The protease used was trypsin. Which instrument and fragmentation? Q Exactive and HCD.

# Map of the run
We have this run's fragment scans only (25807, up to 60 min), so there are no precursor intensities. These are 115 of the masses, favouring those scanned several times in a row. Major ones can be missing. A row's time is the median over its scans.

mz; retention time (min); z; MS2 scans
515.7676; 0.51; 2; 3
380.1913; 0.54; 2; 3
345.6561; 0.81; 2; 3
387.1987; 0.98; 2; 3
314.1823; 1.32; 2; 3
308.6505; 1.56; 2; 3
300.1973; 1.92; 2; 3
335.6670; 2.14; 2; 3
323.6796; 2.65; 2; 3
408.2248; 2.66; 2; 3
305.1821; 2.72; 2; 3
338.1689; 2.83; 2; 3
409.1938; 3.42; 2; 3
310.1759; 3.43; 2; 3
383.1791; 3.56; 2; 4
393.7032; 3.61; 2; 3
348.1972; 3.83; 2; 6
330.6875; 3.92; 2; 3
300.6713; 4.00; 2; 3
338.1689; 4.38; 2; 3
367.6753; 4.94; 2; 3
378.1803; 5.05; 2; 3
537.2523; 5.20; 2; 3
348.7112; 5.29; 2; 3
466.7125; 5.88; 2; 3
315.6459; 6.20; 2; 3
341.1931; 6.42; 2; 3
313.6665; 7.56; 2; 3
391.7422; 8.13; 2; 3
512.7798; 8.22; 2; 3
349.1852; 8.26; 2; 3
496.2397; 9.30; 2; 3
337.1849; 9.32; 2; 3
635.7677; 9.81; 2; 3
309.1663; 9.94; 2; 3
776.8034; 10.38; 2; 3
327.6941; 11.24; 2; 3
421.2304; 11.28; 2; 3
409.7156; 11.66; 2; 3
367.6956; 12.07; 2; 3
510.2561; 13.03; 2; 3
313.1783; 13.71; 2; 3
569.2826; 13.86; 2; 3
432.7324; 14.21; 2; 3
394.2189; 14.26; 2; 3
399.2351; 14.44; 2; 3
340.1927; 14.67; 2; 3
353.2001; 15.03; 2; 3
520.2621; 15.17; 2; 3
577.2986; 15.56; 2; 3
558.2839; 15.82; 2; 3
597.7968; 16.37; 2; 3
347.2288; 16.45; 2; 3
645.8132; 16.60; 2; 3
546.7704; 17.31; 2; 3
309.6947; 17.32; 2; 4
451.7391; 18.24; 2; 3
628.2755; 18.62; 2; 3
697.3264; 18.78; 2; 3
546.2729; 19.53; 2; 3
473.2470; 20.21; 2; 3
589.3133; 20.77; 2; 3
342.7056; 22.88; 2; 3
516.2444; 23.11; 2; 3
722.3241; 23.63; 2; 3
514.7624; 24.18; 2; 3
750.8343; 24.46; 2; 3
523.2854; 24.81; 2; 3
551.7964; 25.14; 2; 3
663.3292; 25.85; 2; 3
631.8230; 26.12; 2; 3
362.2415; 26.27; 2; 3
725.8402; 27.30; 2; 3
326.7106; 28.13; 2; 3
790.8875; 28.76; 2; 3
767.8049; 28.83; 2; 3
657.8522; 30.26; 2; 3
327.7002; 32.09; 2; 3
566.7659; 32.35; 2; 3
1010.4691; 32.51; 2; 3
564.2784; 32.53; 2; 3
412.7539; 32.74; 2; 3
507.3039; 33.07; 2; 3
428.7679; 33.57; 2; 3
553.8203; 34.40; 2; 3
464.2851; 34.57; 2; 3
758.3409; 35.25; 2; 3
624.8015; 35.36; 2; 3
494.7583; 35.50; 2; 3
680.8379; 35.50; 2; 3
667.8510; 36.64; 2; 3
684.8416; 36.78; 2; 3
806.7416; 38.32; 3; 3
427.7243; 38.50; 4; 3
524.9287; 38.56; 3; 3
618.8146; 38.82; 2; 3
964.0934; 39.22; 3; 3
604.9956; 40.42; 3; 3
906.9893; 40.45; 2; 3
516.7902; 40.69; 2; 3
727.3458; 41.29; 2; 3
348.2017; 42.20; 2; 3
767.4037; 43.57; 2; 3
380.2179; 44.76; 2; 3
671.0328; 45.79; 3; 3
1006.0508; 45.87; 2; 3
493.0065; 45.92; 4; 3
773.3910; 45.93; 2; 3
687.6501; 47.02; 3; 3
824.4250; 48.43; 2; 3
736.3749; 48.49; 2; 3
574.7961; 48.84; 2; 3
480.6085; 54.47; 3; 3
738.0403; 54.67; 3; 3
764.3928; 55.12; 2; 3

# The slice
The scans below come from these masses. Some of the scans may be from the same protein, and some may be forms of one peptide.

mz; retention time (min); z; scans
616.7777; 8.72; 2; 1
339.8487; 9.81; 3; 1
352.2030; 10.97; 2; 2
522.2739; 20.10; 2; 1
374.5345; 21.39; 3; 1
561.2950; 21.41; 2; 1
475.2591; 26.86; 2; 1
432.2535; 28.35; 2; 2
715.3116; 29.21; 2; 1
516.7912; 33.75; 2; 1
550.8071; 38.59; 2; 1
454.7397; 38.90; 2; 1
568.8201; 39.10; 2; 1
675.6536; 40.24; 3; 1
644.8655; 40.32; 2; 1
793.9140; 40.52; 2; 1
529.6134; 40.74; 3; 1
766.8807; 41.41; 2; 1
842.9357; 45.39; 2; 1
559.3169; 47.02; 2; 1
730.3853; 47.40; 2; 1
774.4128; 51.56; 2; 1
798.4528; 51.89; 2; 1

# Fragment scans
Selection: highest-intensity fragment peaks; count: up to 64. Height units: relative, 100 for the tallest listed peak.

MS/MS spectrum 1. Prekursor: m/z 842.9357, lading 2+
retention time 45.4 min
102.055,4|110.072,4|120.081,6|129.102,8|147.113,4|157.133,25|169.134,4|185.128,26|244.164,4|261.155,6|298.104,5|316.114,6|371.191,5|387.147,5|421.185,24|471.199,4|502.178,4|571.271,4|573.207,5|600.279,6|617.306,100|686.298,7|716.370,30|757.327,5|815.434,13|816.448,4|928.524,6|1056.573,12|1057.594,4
Candidate sequences:
1. AIADEEGAIVVPVC(cam)NK	0.99
Peaks accounted for: 102.055 is imm. E, 129.102 is y1-18, 147.113 is y1, 157.133 is a2, 185.128 is b2, 261.155 is y2, 298.104 is int ADE-18, 316.114 is int ADE, 371.191 is b4, 387.147 is int EEGA, 421.185 is y3, 471.199 is int PVC(cam)N, 600.279 is y5-17, 617.306 is y5, 686.298 is b7, 716.370 is y6, 757.327 is b8, 815.434 is y7, 928.524 is y8, 1056.573 is y10

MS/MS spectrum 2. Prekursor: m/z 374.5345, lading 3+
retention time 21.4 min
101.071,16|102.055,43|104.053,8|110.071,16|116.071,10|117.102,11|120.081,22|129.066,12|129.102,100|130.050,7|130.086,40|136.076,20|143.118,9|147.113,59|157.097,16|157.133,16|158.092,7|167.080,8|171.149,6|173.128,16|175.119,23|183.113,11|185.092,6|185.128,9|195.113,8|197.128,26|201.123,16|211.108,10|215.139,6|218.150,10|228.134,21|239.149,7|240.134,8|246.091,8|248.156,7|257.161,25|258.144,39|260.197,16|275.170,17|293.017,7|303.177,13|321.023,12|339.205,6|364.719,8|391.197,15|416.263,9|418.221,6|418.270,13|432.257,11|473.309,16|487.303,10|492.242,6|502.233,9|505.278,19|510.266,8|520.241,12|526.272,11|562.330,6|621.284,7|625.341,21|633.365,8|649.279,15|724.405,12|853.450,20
Candidate sequences:
1. KFDEEVVQK	0.98
Peaks accounted for: 101.071 is imm. Q, 102.055 is imm. E, 120.081 is imm. F, 129.102 is y1-18, 130.086 is y1-17, 147.113 is y1, 257.161 is y2-18, 258.144 is y2-17, 275.170 is y2, 391.197 is b3, 473.309 is y4, 492.242 is a4, 502.233 is b4-18, 520.241 is b4, 621.284 is a5, 649.279 is b5

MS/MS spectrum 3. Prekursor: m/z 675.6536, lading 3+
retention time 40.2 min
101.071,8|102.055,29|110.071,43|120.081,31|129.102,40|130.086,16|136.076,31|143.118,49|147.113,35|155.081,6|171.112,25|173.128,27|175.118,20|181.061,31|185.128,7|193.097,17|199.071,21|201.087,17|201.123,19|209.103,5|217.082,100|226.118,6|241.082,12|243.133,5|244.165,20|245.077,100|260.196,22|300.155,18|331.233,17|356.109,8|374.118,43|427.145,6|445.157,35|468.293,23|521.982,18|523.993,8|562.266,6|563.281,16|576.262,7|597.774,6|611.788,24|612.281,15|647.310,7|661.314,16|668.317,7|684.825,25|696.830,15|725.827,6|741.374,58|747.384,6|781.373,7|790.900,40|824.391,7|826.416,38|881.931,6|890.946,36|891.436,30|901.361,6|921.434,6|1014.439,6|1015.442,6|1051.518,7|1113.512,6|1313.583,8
Candidate sequences:
1. DEEAVLNEAERGEDHALK	0.99
Peaks accounted for: 102.055 is imm. E, 110.071 is imm. H, 129.102 is y1-18, 130.086 is y1-17, 143.118 is int AV-28, 147.113 is y1, 171.112 is int AV, 185.128 is int AL, 201.087 is int EA, 209.103 is int HA, 217.082 is a2, 245.077 is b2, 260.196 is y2, 300.155 is int EAV, 331.233 is y3, 356.109 is b3-18, 374.118 is b3, 427.145 is b4-18, 445.157 is b4, 468.293 is y4, 563.281 is y10(2+), 684.825 is y12(2+), 741.374 is y13(2+), 790.900 is y14(2+), 826.416 is y15(2+), 881.931 is y16-18(2+), 890.946 is y16(2+), 1313.583 is b12

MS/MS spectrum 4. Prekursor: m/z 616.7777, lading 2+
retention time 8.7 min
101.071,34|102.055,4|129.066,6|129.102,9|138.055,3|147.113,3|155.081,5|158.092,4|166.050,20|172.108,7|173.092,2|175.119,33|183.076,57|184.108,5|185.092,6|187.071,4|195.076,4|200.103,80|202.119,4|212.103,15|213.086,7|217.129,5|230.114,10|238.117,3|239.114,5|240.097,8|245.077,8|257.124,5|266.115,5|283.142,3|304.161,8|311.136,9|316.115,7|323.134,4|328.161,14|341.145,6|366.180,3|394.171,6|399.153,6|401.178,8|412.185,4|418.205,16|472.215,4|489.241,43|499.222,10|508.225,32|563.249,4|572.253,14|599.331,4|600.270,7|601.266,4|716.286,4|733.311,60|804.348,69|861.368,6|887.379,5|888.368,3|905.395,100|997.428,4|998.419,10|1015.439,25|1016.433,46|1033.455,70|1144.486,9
Candidate sequences:
1. AQQTADEANER	0.99
Peaks accounted for: 101.071 is imm. Q, 102.055 is imm. E, 155.081 is int TA-18, 158.092 is y1-17, 172.108 is a2, 173.092 is int TA, 175.119 is y1, 183.076 is b2-17, 187.071 is int AD, 200.103 is b2, 202.119 is int QT-28, 212.103 is int QT-18, 230.114 is int QT, 245.077 is int DE, 257.124 is int QQ, 304.161 is y2, 311.136 is b3-17, 316.115 is int ADE, 328.161 is b3, 401.178 is y3-17, 412.185 is b4-17, 418.205 is y3, 472.215 is y4-17, 489.241 is y4, 508.225 is y9-18(2+), 572.253 is y10-18(2+), 600.270 is y5-18, 716.286 is y6-17, 733.311 is y6, 804.348 is y7, 887.379 is y8-18, 888.368 is y8-17, 905.395 is y8, 1015.439 is y9-18, 1016.433 is y9-17, 1033.455 is y9, 1144.486 is y10-17

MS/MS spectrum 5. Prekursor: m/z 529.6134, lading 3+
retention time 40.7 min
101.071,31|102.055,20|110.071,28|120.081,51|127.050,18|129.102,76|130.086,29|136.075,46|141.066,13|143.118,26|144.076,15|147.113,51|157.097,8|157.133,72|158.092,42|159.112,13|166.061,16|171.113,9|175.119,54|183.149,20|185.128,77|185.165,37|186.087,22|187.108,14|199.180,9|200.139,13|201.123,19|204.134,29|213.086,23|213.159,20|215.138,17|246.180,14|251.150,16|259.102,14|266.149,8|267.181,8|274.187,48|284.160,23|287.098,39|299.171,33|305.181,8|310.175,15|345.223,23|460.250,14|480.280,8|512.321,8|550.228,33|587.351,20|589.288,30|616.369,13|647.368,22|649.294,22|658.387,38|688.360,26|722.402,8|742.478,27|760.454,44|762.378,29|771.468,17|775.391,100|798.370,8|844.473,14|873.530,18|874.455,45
Candidate sequences:
1. IAQSGGTPLLVC(cam)ADGK	0.90
Peaks accounted for: 101.071 is imm. Q, 129.102 is y1-18, 130.086 is y1-17, 147.113 is y1, 157.133 is a2, 185.128 is b2, 187.108 is y2-17, 204.134 is y2, 550.228 is y5, 649.294 is y6, 762.378 is y7

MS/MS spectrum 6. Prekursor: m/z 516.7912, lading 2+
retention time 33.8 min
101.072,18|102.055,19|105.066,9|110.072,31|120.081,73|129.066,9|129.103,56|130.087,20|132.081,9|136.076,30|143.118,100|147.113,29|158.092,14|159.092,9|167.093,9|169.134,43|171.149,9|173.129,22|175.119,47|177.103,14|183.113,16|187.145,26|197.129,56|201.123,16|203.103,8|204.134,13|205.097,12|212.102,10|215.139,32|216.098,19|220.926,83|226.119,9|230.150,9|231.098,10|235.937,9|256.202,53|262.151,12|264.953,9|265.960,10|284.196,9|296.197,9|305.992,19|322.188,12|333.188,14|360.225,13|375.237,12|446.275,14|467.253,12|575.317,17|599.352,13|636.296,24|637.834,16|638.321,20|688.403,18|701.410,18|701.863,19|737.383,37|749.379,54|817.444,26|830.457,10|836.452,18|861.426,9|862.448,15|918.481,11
Candidate sequences:
1. VPVVYDGVGK	0.99
Peaks accounted for: 129.103 is y1-18, 130.087 is y1-17, 136.076 is imm. Y, 147.113 is y1, 169.134 is a2, 197.129 is b2, 204.134 is y2, 296.197 is b3, 360.225 is y4, 467.253 is y9(2+), 638.321 is y6, 737.383 is y7, 836.452 is y8

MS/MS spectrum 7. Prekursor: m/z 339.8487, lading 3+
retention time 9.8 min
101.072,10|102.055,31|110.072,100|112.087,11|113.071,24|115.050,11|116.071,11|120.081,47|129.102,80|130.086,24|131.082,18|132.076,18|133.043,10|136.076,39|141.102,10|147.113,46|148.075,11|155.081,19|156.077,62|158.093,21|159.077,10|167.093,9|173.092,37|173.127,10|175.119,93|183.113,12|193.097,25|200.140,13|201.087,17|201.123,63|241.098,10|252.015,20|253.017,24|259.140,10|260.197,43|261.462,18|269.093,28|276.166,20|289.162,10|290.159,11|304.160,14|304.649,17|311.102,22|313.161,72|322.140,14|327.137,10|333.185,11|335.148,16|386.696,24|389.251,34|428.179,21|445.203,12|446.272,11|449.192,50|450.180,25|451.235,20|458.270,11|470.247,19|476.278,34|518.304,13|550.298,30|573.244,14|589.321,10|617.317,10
Candidate sequences:
1. KSDNPSITR	0.99
Peaks accounted for: 112.087 is imm. R-17, 158.093 is y1-17, 175.119 is y1, 259.140 is y2-17, 276.166 is y2, 389.251 is y3, 428.179 is b4-17, 445.203 is b4, 458.270 is y4-18, 476.278 is y4

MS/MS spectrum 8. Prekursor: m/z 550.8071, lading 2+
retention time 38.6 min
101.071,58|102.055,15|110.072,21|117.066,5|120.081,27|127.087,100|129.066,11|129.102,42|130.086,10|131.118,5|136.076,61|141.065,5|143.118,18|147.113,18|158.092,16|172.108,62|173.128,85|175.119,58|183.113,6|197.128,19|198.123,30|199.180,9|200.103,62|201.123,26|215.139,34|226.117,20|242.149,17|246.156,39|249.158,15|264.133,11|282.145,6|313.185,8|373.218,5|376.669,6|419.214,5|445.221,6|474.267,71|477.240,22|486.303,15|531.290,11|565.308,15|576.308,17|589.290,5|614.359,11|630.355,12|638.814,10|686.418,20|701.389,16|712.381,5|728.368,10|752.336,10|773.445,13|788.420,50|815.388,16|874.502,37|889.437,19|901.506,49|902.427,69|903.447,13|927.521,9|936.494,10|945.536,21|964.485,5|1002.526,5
Candidate sequences:
1. (cam)-AALSAVVADAR	0.85
2. something unlisted	0.15
Peaks accounted for: 101.071 is a1, 129.066 is b1, 158.092 is y1-17, 172.108 is a2, 175.119 is y1, 200.103 is b2, 246.156 is y2, 313.185 is b3, 531.290 is y5, 630.355 is y6, 701.389 is y7, 788.420 is y8, 901.506 is y9

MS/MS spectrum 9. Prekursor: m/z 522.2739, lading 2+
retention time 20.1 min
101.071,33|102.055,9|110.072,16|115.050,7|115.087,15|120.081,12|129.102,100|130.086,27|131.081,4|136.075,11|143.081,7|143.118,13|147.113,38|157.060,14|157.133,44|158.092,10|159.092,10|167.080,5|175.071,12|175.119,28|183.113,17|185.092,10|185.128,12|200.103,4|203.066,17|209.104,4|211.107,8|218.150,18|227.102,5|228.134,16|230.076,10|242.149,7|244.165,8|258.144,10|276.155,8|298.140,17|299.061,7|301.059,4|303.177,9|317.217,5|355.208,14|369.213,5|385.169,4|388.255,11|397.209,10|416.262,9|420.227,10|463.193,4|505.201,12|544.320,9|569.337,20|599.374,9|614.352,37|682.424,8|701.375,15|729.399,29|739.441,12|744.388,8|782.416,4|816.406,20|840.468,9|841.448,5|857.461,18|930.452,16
Candidate sequences:
1. LNDSPEAVAK	0.99
Peaks accounted for: 102.055 is imm. E, 129.102 is y1-18, 130.086 is y1-17, 147.113 is y1, 211.107 is b2-17, 218.150 is y2, 228.134 is b2, 242.149 is int AVA, 298.140 is int PEA, 317.217 is y3, 385.169 is int SPEA, 388.255 is y4, 397.209 is int PEAV, 614.352 is y6, 701.375 is y7, 816.406 is y8, 930.452 is y9

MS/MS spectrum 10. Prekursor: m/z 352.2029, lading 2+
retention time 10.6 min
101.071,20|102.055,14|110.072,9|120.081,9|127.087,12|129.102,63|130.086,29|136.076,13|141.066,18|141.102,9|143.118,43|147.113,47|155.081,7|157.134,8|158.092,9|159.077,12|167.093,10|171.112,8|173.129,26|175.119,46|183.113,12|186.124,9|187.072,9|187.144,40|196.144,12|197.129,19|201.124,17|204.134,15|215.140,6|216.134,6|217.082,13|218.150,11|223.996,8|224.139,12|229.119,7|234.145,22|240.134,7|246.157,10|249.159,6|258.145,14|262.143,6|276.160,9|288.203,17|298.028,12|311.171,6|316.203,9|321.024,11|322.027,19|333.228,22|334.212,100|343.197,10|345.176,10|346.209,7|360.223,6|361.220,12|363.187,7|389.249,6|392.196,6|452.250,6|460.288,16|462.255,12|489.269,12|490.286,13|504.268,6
Candidate sequences:
1. TLEAAAK	0.90
Peaks accounted for: 102.055 is imm. E, 129.102 is y1-18, 130.086 is y1-17, 147.113 is y1, 187.144 is a2, 197.129 is b2-18, 201.124 is y2-17, 215.140 is b2, 218.150 is y2, 343.197 is precursor-18(2+), 360.223 is y4, 489.269 is y5

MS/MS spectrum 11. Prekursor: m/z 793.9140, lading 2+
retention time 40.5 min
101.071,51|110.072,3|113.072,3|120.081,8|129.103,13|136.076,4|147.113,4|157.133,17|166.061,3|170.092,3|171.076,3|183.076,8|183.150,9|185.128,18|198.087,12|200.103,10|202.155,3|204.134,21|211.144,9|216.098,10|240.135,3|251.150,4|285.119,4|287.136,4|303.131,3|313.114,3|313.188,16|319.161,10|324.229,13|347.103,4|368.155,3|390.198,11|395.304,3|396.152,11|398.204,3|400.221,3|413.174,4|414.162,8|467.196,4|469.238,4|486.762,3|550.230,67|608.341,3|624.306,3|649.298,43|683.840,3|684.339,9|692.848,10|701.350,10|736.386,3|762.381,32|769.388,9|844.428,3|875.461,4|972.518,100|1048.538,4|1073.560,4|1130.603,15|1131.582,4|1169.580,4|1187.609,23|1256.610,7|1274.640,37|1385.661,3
Same neutral mass as scan 5, at another charge and at about the same time. Recurring here: that scan's b2, y1, y2, y5, y6 and y7.
Candidate sequences:
1. IAQSGGTPLLVC(cam)ADGK	0.99
Peaks accounted for: 101.071 is imm. Q, 129.103 is y1-18, 147.113 is y1, 157.133 is a2, 183.150 is int PL-28, 185.128 is b2, 198.087 is int QS-18, 200.103 is int AQ, 204.134 is y2, 211.144 is int PL, 216.098 is int QS, 287.136 is int AQS, 303.131 is int SGGT, 313.188 is b3, 319.161 is y3, 324.229 is int PLL, 347.103 is int C(cam)AD, 390.198 is y4, 400.221 is b4, 486.762 is y9(2+), 550.230 is y5, 649.298 is y6, 692.848 is y14-18(2+), 762.381 is y7, 875.461 is y8, 972.518 is y9, 1073.560 is y10, 1187.609 is y12, 1274.640 is y13, 1385.661 is y14-17

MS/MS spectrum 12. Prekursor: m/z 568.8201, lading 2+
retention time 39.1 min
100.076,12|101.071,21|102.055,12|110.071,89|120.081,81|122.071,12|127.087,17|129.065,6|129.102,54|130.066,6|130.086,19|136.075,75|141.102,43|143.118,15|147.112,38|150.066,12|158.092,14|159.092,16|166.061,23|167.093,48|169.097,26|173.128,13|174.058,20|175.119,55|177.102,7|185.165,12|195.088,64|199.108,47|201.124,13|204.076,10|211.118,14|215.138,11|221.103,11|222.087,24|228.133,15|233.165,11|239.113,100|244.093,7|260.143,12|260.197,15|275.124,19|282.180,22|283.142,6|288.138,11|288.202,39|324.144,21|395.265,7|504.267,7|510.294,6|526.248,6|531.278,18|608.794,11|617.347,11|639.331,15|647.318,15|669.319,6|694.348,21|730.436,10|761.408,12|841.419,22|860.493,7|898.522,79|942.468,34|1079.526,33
Candidate sequences:
1. THPALIDELK	0.99
Peaks accounted for: 102.055 is imm. E, 110.071 is imm. H, 129.102 is y1-18, 130.086 is y1-17, 147.112 is y1, 211.118 is a2, 221.103 is b2-18, 239.113 is b2, 260.197 is y2, 282.180 is int PAL, 395.265 is int PALI, 504.267 is y4, 510.294 is int PALID, 617.347 is y5, 639.331 is int PALIDE, 730.436 is y6, 898.522 is y8

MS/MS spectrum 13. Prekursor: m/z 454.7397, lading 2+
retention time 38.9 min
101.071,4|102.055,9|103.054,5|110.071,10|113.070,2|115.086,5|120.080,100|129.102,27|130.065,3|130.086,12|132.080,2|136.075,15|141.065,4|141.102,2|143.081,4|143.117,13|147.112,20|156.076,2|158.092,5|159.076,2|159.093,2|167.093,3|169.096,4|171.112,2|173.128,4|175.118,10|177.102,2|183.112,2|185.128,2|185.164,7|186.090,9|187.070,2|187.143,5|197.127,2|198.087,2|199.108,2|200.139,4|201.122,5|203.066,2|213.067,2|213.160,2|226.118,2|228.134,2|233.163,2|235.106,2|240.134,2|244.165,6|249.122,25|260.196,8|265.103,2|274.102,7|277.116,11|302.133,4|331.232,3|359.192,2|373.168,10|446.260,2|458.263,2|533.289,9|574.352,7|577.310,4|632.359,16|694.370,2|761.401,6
Candidate sequences:
1. FEVSDAIK	0.99
Peaks accounted for: 102.055 is imm. E, 120.080 is imm. F, 129.102 is y1-18, 130.086 is y1-17, 147.112 is y1, 159.076 is int DA-28, 185.128 is int AI, 187.070 is int DA, 203.066 is int SD, 249.122 is a2, 260.196 is y2, 274.102 is int SDA, 277.116 is b2, 302.133 is int VSD, 331.232 is y3, 373.168 is int VSDA, 446.260 is y4, 533.289 is y5, 632.359 is y6, 761.401 is y7

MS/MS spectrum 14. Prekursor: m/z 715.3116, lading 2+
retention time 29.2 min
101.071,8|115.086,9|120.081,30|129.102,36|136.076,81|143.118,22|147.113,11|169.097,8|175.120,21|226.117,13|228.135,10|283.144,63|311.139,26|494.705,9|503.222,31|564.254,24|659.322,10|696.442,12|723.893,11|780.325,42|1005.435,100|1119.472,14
Candidate sequences:
1. YFNPQSEAAC(cam)SR	0.90
Peaks accounted for: 101.071 is imm. Q, 120.081 is imm. F, 136.076 is imm. Y, 175.120 is y1, 226.117 is int PQ, 283.144 is a2, 311.139 is b2, 494.705 is y9-17(2+), 503.222 is y9(2+), 564.254 is y5, 780.325 is y7, 1005.435 is y9, 1119.472 is y10

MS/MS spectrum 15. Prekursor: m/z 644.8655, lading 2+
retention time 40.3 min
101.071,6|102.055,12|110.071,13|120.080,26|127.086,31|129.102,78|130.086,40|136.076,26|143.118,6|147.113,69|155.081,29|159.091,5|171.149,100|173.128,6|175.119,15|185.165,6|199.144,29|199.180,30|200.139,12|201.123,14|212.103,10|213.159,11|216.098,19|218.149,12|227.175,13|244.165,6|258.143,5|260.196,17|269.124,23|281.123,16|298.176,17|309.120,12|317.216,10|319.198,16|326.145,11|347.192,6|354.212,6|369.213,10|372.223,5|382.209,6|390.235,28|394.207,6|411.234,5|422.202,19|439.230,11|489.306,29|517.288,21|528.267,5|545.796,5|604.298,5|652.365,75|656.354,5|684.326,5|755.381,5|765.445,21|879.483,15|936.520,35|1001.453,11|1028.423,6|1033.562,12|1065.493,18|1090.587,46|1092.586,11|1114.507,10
Candidate sequences:
1. VVGPGNIYVATAK	0.99
Peaks accounted for: 127.086 is int GP-28, 129.102 is y1-18, 130.086 is y1-17, 136.076 is imm. Y, 147.113 is y1, 155.081 is int GP, 171.149 is a2, 199.144 is b2, 200.139 is y2-18, 201.123 is y2-17, 212.103 is int GPG, 218.149 is y2, 269.124 is int PGN, 319.198 is y3, 326.145 is int GPGN, 372.223 is y4-18, 382.209 is int PGNI, 390.235 is y4, 489.306 is y5, 517.288 is y10(2+), 545.796 is y11(2+), 652.365 is y6, 765.445 is y7, 879.483 is y8, 936.520 is y9, 1033.562 is y10, 1090.587 is y11

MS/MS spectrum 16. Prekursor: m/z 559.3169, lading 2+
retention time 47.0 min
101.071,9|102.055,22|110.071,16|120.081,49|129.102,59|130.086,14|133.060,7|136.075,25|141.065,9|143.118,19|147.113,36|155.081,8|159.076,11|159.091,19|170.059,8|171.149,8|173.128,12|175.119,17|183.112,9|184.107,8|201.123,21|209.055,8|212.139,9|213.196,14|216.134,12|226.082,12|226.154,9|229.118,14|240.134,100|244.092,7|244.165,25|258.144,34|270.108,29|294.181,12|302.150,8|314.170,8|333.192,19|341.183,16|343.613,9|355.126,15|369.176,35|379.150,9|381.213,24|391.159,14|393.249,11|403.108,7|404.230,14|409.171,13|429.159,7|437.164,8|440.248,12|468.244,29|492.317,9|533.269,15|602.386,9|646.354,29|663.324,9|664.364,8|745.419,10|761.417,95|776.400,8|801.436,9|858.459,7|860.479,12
Candidate sequences:
1. GTVVPGDVVFK	0.99
Peaks accounted for: 120.081 is imm. F, 129.102 is y1-18, 130.086 is y1-17, 141.065 is b2-18, 147.113 is y1, 159.076 is b2, 240.134 is b3-18, 258.144 is b3, 270.108 is int PGD, 294.181 is y2, 314.170 is int DVV, 369.176 is int VPGD, 381.213 is y7(2+), 393.249 is y3, 468.244 is int PGDVV, 492.317 is y4, 646.354 is y6-18, 664.364 is y6, 761.417 is y7, 860.479 is y8

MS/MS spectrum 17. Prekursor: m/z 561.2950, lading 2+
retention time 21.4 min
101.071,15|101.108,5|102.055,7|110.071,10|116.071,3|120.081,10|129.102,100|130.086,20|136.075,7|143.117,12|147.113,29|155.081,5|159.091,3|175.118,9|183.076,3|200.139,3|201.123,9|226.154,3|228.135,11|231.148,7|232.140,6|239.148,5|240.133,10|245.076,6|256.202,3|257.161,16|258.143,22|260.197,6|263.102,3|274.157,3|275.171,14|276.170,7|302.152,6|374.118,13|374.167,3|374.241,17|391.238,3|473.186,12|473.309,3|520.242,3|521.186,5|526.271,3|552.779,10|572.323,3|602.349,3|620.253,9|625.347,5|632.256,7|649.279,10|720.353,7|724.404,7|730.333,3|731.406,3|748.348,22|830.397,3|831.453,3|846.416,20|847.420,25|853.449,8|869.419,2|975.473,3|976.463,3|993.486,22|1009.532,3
Same neutral mass as scan 2, in a different charge state and at about the same time. Shared peaks include scan 2's b4, b5, y1, y2 and y4.
Candidate sequences:
1. KFDEEVVQK	0.99
Peaks accounted for: 101.071 is imm. Q, 101.108 is a1, 102.055 is imm. E, 120.081 is imm. F, 129.102 is y1-18, 130.086 is y1-17, 147.113 is y1, 200.139 is int VQ-28, 228.135 is int VQ, 245.076 is int DE, 257.161 is y2-18, 258.143 is y2-17, 263.102 is int FD, 275.171 is y2, 276.170 is b2, 374.118 is int DEE, 374.167 is b3-17, 374.241 is y3, 473.186 is int DEEV, 473.309 is y4, 520.242 is b4, 521.186 is int FDEE, 552.779 is precursor-17(2+), 602.349 is y5, 632.256 is b5-17, 649.279 is b5, 720.353 is a6, 730.333 is b6-18, 731.406 is y6, 748.348 is b6, 830.397 is b7-17, 846.416 is y7, 847.420 is b7, 975.473 is b8, 976.463 is y8-17, 993.486 is y8

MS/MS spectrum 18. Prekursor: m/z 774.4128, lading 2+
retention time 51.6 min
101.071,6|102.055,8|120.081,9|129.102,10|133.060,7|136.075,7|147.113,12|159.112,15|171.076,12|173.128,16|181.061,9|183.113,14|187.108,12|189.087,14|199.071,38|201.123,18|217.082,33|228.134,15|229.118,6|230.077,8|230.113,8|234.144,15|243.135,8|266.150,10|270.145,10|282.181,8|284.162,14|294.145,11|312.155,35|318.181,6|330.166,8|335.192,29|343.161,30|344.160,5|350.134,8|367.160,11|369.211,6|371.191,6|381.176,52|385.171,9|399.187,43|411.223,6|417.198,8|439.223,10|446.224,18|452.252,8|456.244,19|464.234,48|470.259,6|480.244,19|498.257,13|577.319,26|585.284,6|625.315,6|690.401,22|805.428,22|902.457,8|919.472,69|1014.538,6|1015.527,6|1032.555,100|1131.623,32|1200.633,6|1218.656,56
Candidate sequences:
1. ESISVLNDLIETSK	0.99
Peaks accounted for: 102.055 is a1, 129.102 is y1-18, 147.113 is y1, 159.112 is int SV-28, 173.128 is int SI-28, 183.113 is int SI-18, 187.108 is int SV, 189.087 is a2, 199.071 is b2-18, 201.123 is int SI, 217.082 is b2, 228.134 is int LN, 229.118 is int DL, 230.077 is int ND, 234.144 is y2, 243.135 is int IE, 312.155 is b3-18, 330.166 is b3, 335.192 is y3, 343.161 is int LND, 399.187 is b4-18, 417.198 is b4, 446.224 is y4-18, 456.244 is int LNDL, 464.234 is y4, 498.257 is b5-18, 577.319 is y5, 690.401 is y6, 805.428 is y7, 919.472 is y8, 1014.538 is y9-18, 1015.527 is y9-17, 1032.555 is y9, 1131.623 is y10, 1218.656 is y11

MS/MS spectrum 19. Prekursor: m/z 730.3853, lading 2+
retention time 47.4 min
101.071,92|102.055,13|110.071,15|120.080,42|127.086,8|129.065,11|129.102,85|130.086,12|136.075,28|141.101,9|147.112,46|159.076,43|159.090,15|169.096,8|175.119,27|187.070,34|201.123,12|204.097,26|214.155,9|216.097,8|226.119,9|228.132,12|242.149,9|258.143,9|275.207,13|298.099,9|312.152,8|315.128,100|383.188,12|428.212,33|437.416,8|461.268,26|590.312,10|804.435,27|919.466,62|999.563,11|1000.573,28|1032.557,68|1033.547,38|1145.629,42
Candidate sequences:
1. DAQLLDTLEGEKK	0.99
Peaks accounted for: 101.071 is imm. Q, 102.055 is imm. E, 129.102 is y1-18, 130.086 is y1-17, 147.112 is y1, 159.076 is a2, 187.070 is b2, 214.155 is int QL-28, 242.149 is int QL, 258.143 is int EK, 275.207 is y2, 298.099 is b3-17, 315.128 is b3, 428.212 is b4, 461.268 is y4, 590.312 is y5, 804.435 is y7, 919.466 is y8, 1032.557 is y9, 1145.629 is y10

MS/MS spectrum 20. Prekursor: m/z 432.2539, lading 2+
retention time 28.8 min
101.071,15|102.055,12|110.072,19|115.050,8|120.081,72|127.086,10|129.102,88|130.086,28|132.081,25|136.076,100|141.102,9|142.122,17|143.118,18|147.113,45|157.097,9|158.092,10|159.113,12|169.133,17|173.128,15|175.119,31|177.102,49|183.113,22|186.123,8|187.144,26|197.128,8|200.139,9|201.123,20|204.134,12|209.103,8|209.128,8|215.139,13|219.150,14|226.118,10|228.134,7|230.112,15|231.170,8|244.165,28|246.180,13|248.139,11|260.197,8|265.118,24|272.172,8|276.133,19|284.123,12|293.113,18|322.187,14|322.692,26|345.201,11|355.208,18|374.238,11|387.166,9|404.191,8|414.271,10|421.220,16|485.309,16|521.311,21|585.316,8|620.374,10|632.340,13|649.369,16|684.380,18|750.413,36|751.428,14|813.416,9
Candidate sequences:
1. ITQFQVK	0.99
Peaks accounted for: 101.071 is imm. Q, 120.081 is imm. F, 129.102 is y1-18, 130.086 is y1-17, 147.113 is y1, 187.144 is a2, 197.128 is b2-18, 215.139 is b2, 246.180 is y2, 374.238 is y3, 404.191 is int QFQ, 521.311 is y4, 632.340 is y5-17, 649.369 is y5, 750.413 is y6

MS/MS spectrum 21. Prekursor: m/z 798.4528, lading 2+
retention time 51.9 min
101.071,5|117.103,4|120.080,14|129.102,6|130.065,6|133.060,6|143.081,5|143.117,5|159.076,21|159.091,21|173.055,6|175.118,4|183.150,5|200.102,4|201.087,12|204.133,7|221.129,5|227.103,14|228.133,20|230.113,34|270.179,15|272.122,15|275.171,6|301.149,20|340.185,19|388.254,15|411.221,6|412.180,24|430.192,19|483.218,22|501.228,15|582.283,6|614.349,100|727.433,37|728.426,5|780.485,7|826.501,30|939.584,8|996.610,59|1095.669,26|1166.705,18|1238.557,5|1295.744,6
Candidate sequences:
1. TGAAEAVGLVLPELAGK	0.99
Peaks accounted for: 129.102 is y1-18, 143.081 is int AA, 159.076 is b2, 200.102 is int GAA, 201.087 is int AE, 204.133 is y2, 227.103 is int PE, 228.133 is int AVG, 230.113 is b3, 270.179 is int VGL, 272.122 is int AAE, 275.171 is y3, 301.149 is b4, 340.185 is int LPE, 388.254 is y4, 411.221 is int PELA, 412.180 is b5-18, 430.192 is b5, 483.218 is b6-18, 501.228 is b6, 582.283 is b7-18, 614.349 is y6, 727.433 is y7, 826.501 is y8, 939.584 is y9, 996.610 is y10, 1095.669 is y11, 1166.705 is y12, 1295.744 is y13

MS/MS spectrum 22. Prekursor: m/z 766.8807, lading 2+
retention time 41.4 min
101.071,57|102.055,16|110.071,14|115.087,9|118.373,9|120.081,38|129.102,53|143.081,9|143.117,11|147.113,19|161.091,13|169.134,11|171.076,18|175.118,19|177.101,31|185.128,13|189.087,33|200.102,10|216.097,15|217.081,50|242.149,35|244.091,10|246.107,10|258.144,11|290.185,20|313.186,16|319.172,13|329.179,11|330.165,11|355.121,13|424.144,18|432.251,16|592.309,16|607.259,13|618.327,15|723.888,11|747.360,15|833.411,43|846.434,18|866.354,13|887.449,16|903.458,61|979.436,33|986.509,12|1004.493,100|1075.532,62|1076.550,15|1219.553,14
Candidate sequences:
1. SELQATGVEADISGR	0.99
Peaks accounted for: 101.071 is imm. Q, 102.055 is imm. E, 175.118 is y1, 189.087 is a2, 217.081 is b2, 258.144 is int TGV, 313.186 is int LQA, 319.172 is y3, 329.179 is int ATGV, 330.165 is b3, 432.251 is y4, 618.327 is y6, 747.360 is y7, 846.434 is y8, 903.458 is y9, 1004.493 is y10, 1075.532 is y11

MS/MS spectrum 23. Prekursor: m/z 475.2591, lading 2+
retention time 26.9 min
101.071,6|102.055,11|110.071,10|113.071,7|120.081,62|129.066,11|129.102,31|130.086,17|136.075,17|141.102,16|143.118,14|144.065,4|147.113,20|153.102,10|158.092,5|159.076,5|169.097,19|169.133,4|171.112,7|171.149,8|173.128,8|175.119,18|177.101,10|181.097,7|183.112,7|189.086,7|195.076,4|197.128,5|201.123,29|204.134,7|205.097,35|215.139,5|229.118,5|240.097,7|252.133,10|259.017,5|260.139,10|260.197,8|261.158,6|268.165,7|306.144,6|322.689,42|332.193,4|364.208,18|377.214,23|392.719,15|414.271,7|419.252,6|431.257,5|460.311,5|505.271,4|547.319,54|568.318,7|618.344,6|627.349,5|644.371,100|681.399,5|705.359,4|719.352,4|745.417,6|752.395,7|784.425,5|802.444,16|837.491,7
Candidate sequences:
1. FGTPAVTTR	0.99
Peaks accounted for: 120.081 is imm. F, 141.102 is int PA-28, 143.118 is int AV-28, 158.092 is y1-17, 159.076 is int GT, 169.097 is int PA, 171.112 is int AV, 173.128 is int VT-28, 175.119 is y1, 177.101 is a2, 183.112 is int VT-18, 201.123 is int VT, 205.097 is b2, 268.165 is int PAV, 306.144 is b3, 322.689 is y6(2+), 364.208 is y7-18(2+), 377.214 is y3, 392.719 is y8-18(2+), 547.319 is y5, 627.349 is y6-17, 644.371 is y6, 745.417 is y7, 784.425 is y8-18, 802.444 is y8

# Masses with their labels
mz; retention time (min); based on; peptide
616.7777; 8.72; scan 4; AQQTADEANER
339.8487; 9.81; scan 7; KSDNPSITR
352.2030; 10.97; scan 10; TLEAAAK
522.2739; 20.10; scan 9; LNDSPEAVAK
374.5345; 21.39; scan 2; KFDEEVVQK
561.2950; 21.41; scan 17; KFDEEVVQK
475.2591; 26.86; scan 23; FGTPAVTTR
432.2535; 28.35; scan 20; ITQFQVK
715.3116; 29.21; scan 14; YFNPQSEAAC(cam)SR
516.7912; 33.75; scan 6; VPVVYDGVGK
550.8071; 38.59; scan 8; (cam)-AALSAVVADAR
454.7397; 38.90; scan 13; FEVSDAIK
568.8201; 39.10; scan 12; THPALIDELK
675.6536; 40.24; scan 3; DEEAVLNEAERGEDHALK
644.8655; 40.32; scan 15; VVGPGNIYVATAK
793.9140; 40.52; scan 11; IAQSGGTPLLVC(cam)ADGK
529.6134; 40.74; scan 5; IAQSGGTPLLVC(cam)ADGK
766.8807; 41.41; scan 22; SELQATGVEADISGR
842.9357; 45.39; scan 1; AIADEEGAIVVPVC(cam)NK
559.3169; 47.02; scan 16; GTVVPGDVVFK
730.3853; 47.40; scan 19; DAQLLDTLEGEKK
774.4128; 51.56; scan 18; ESISVLNDLIETSK
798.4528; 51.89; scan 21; TGAAEAVGLVLPELAGK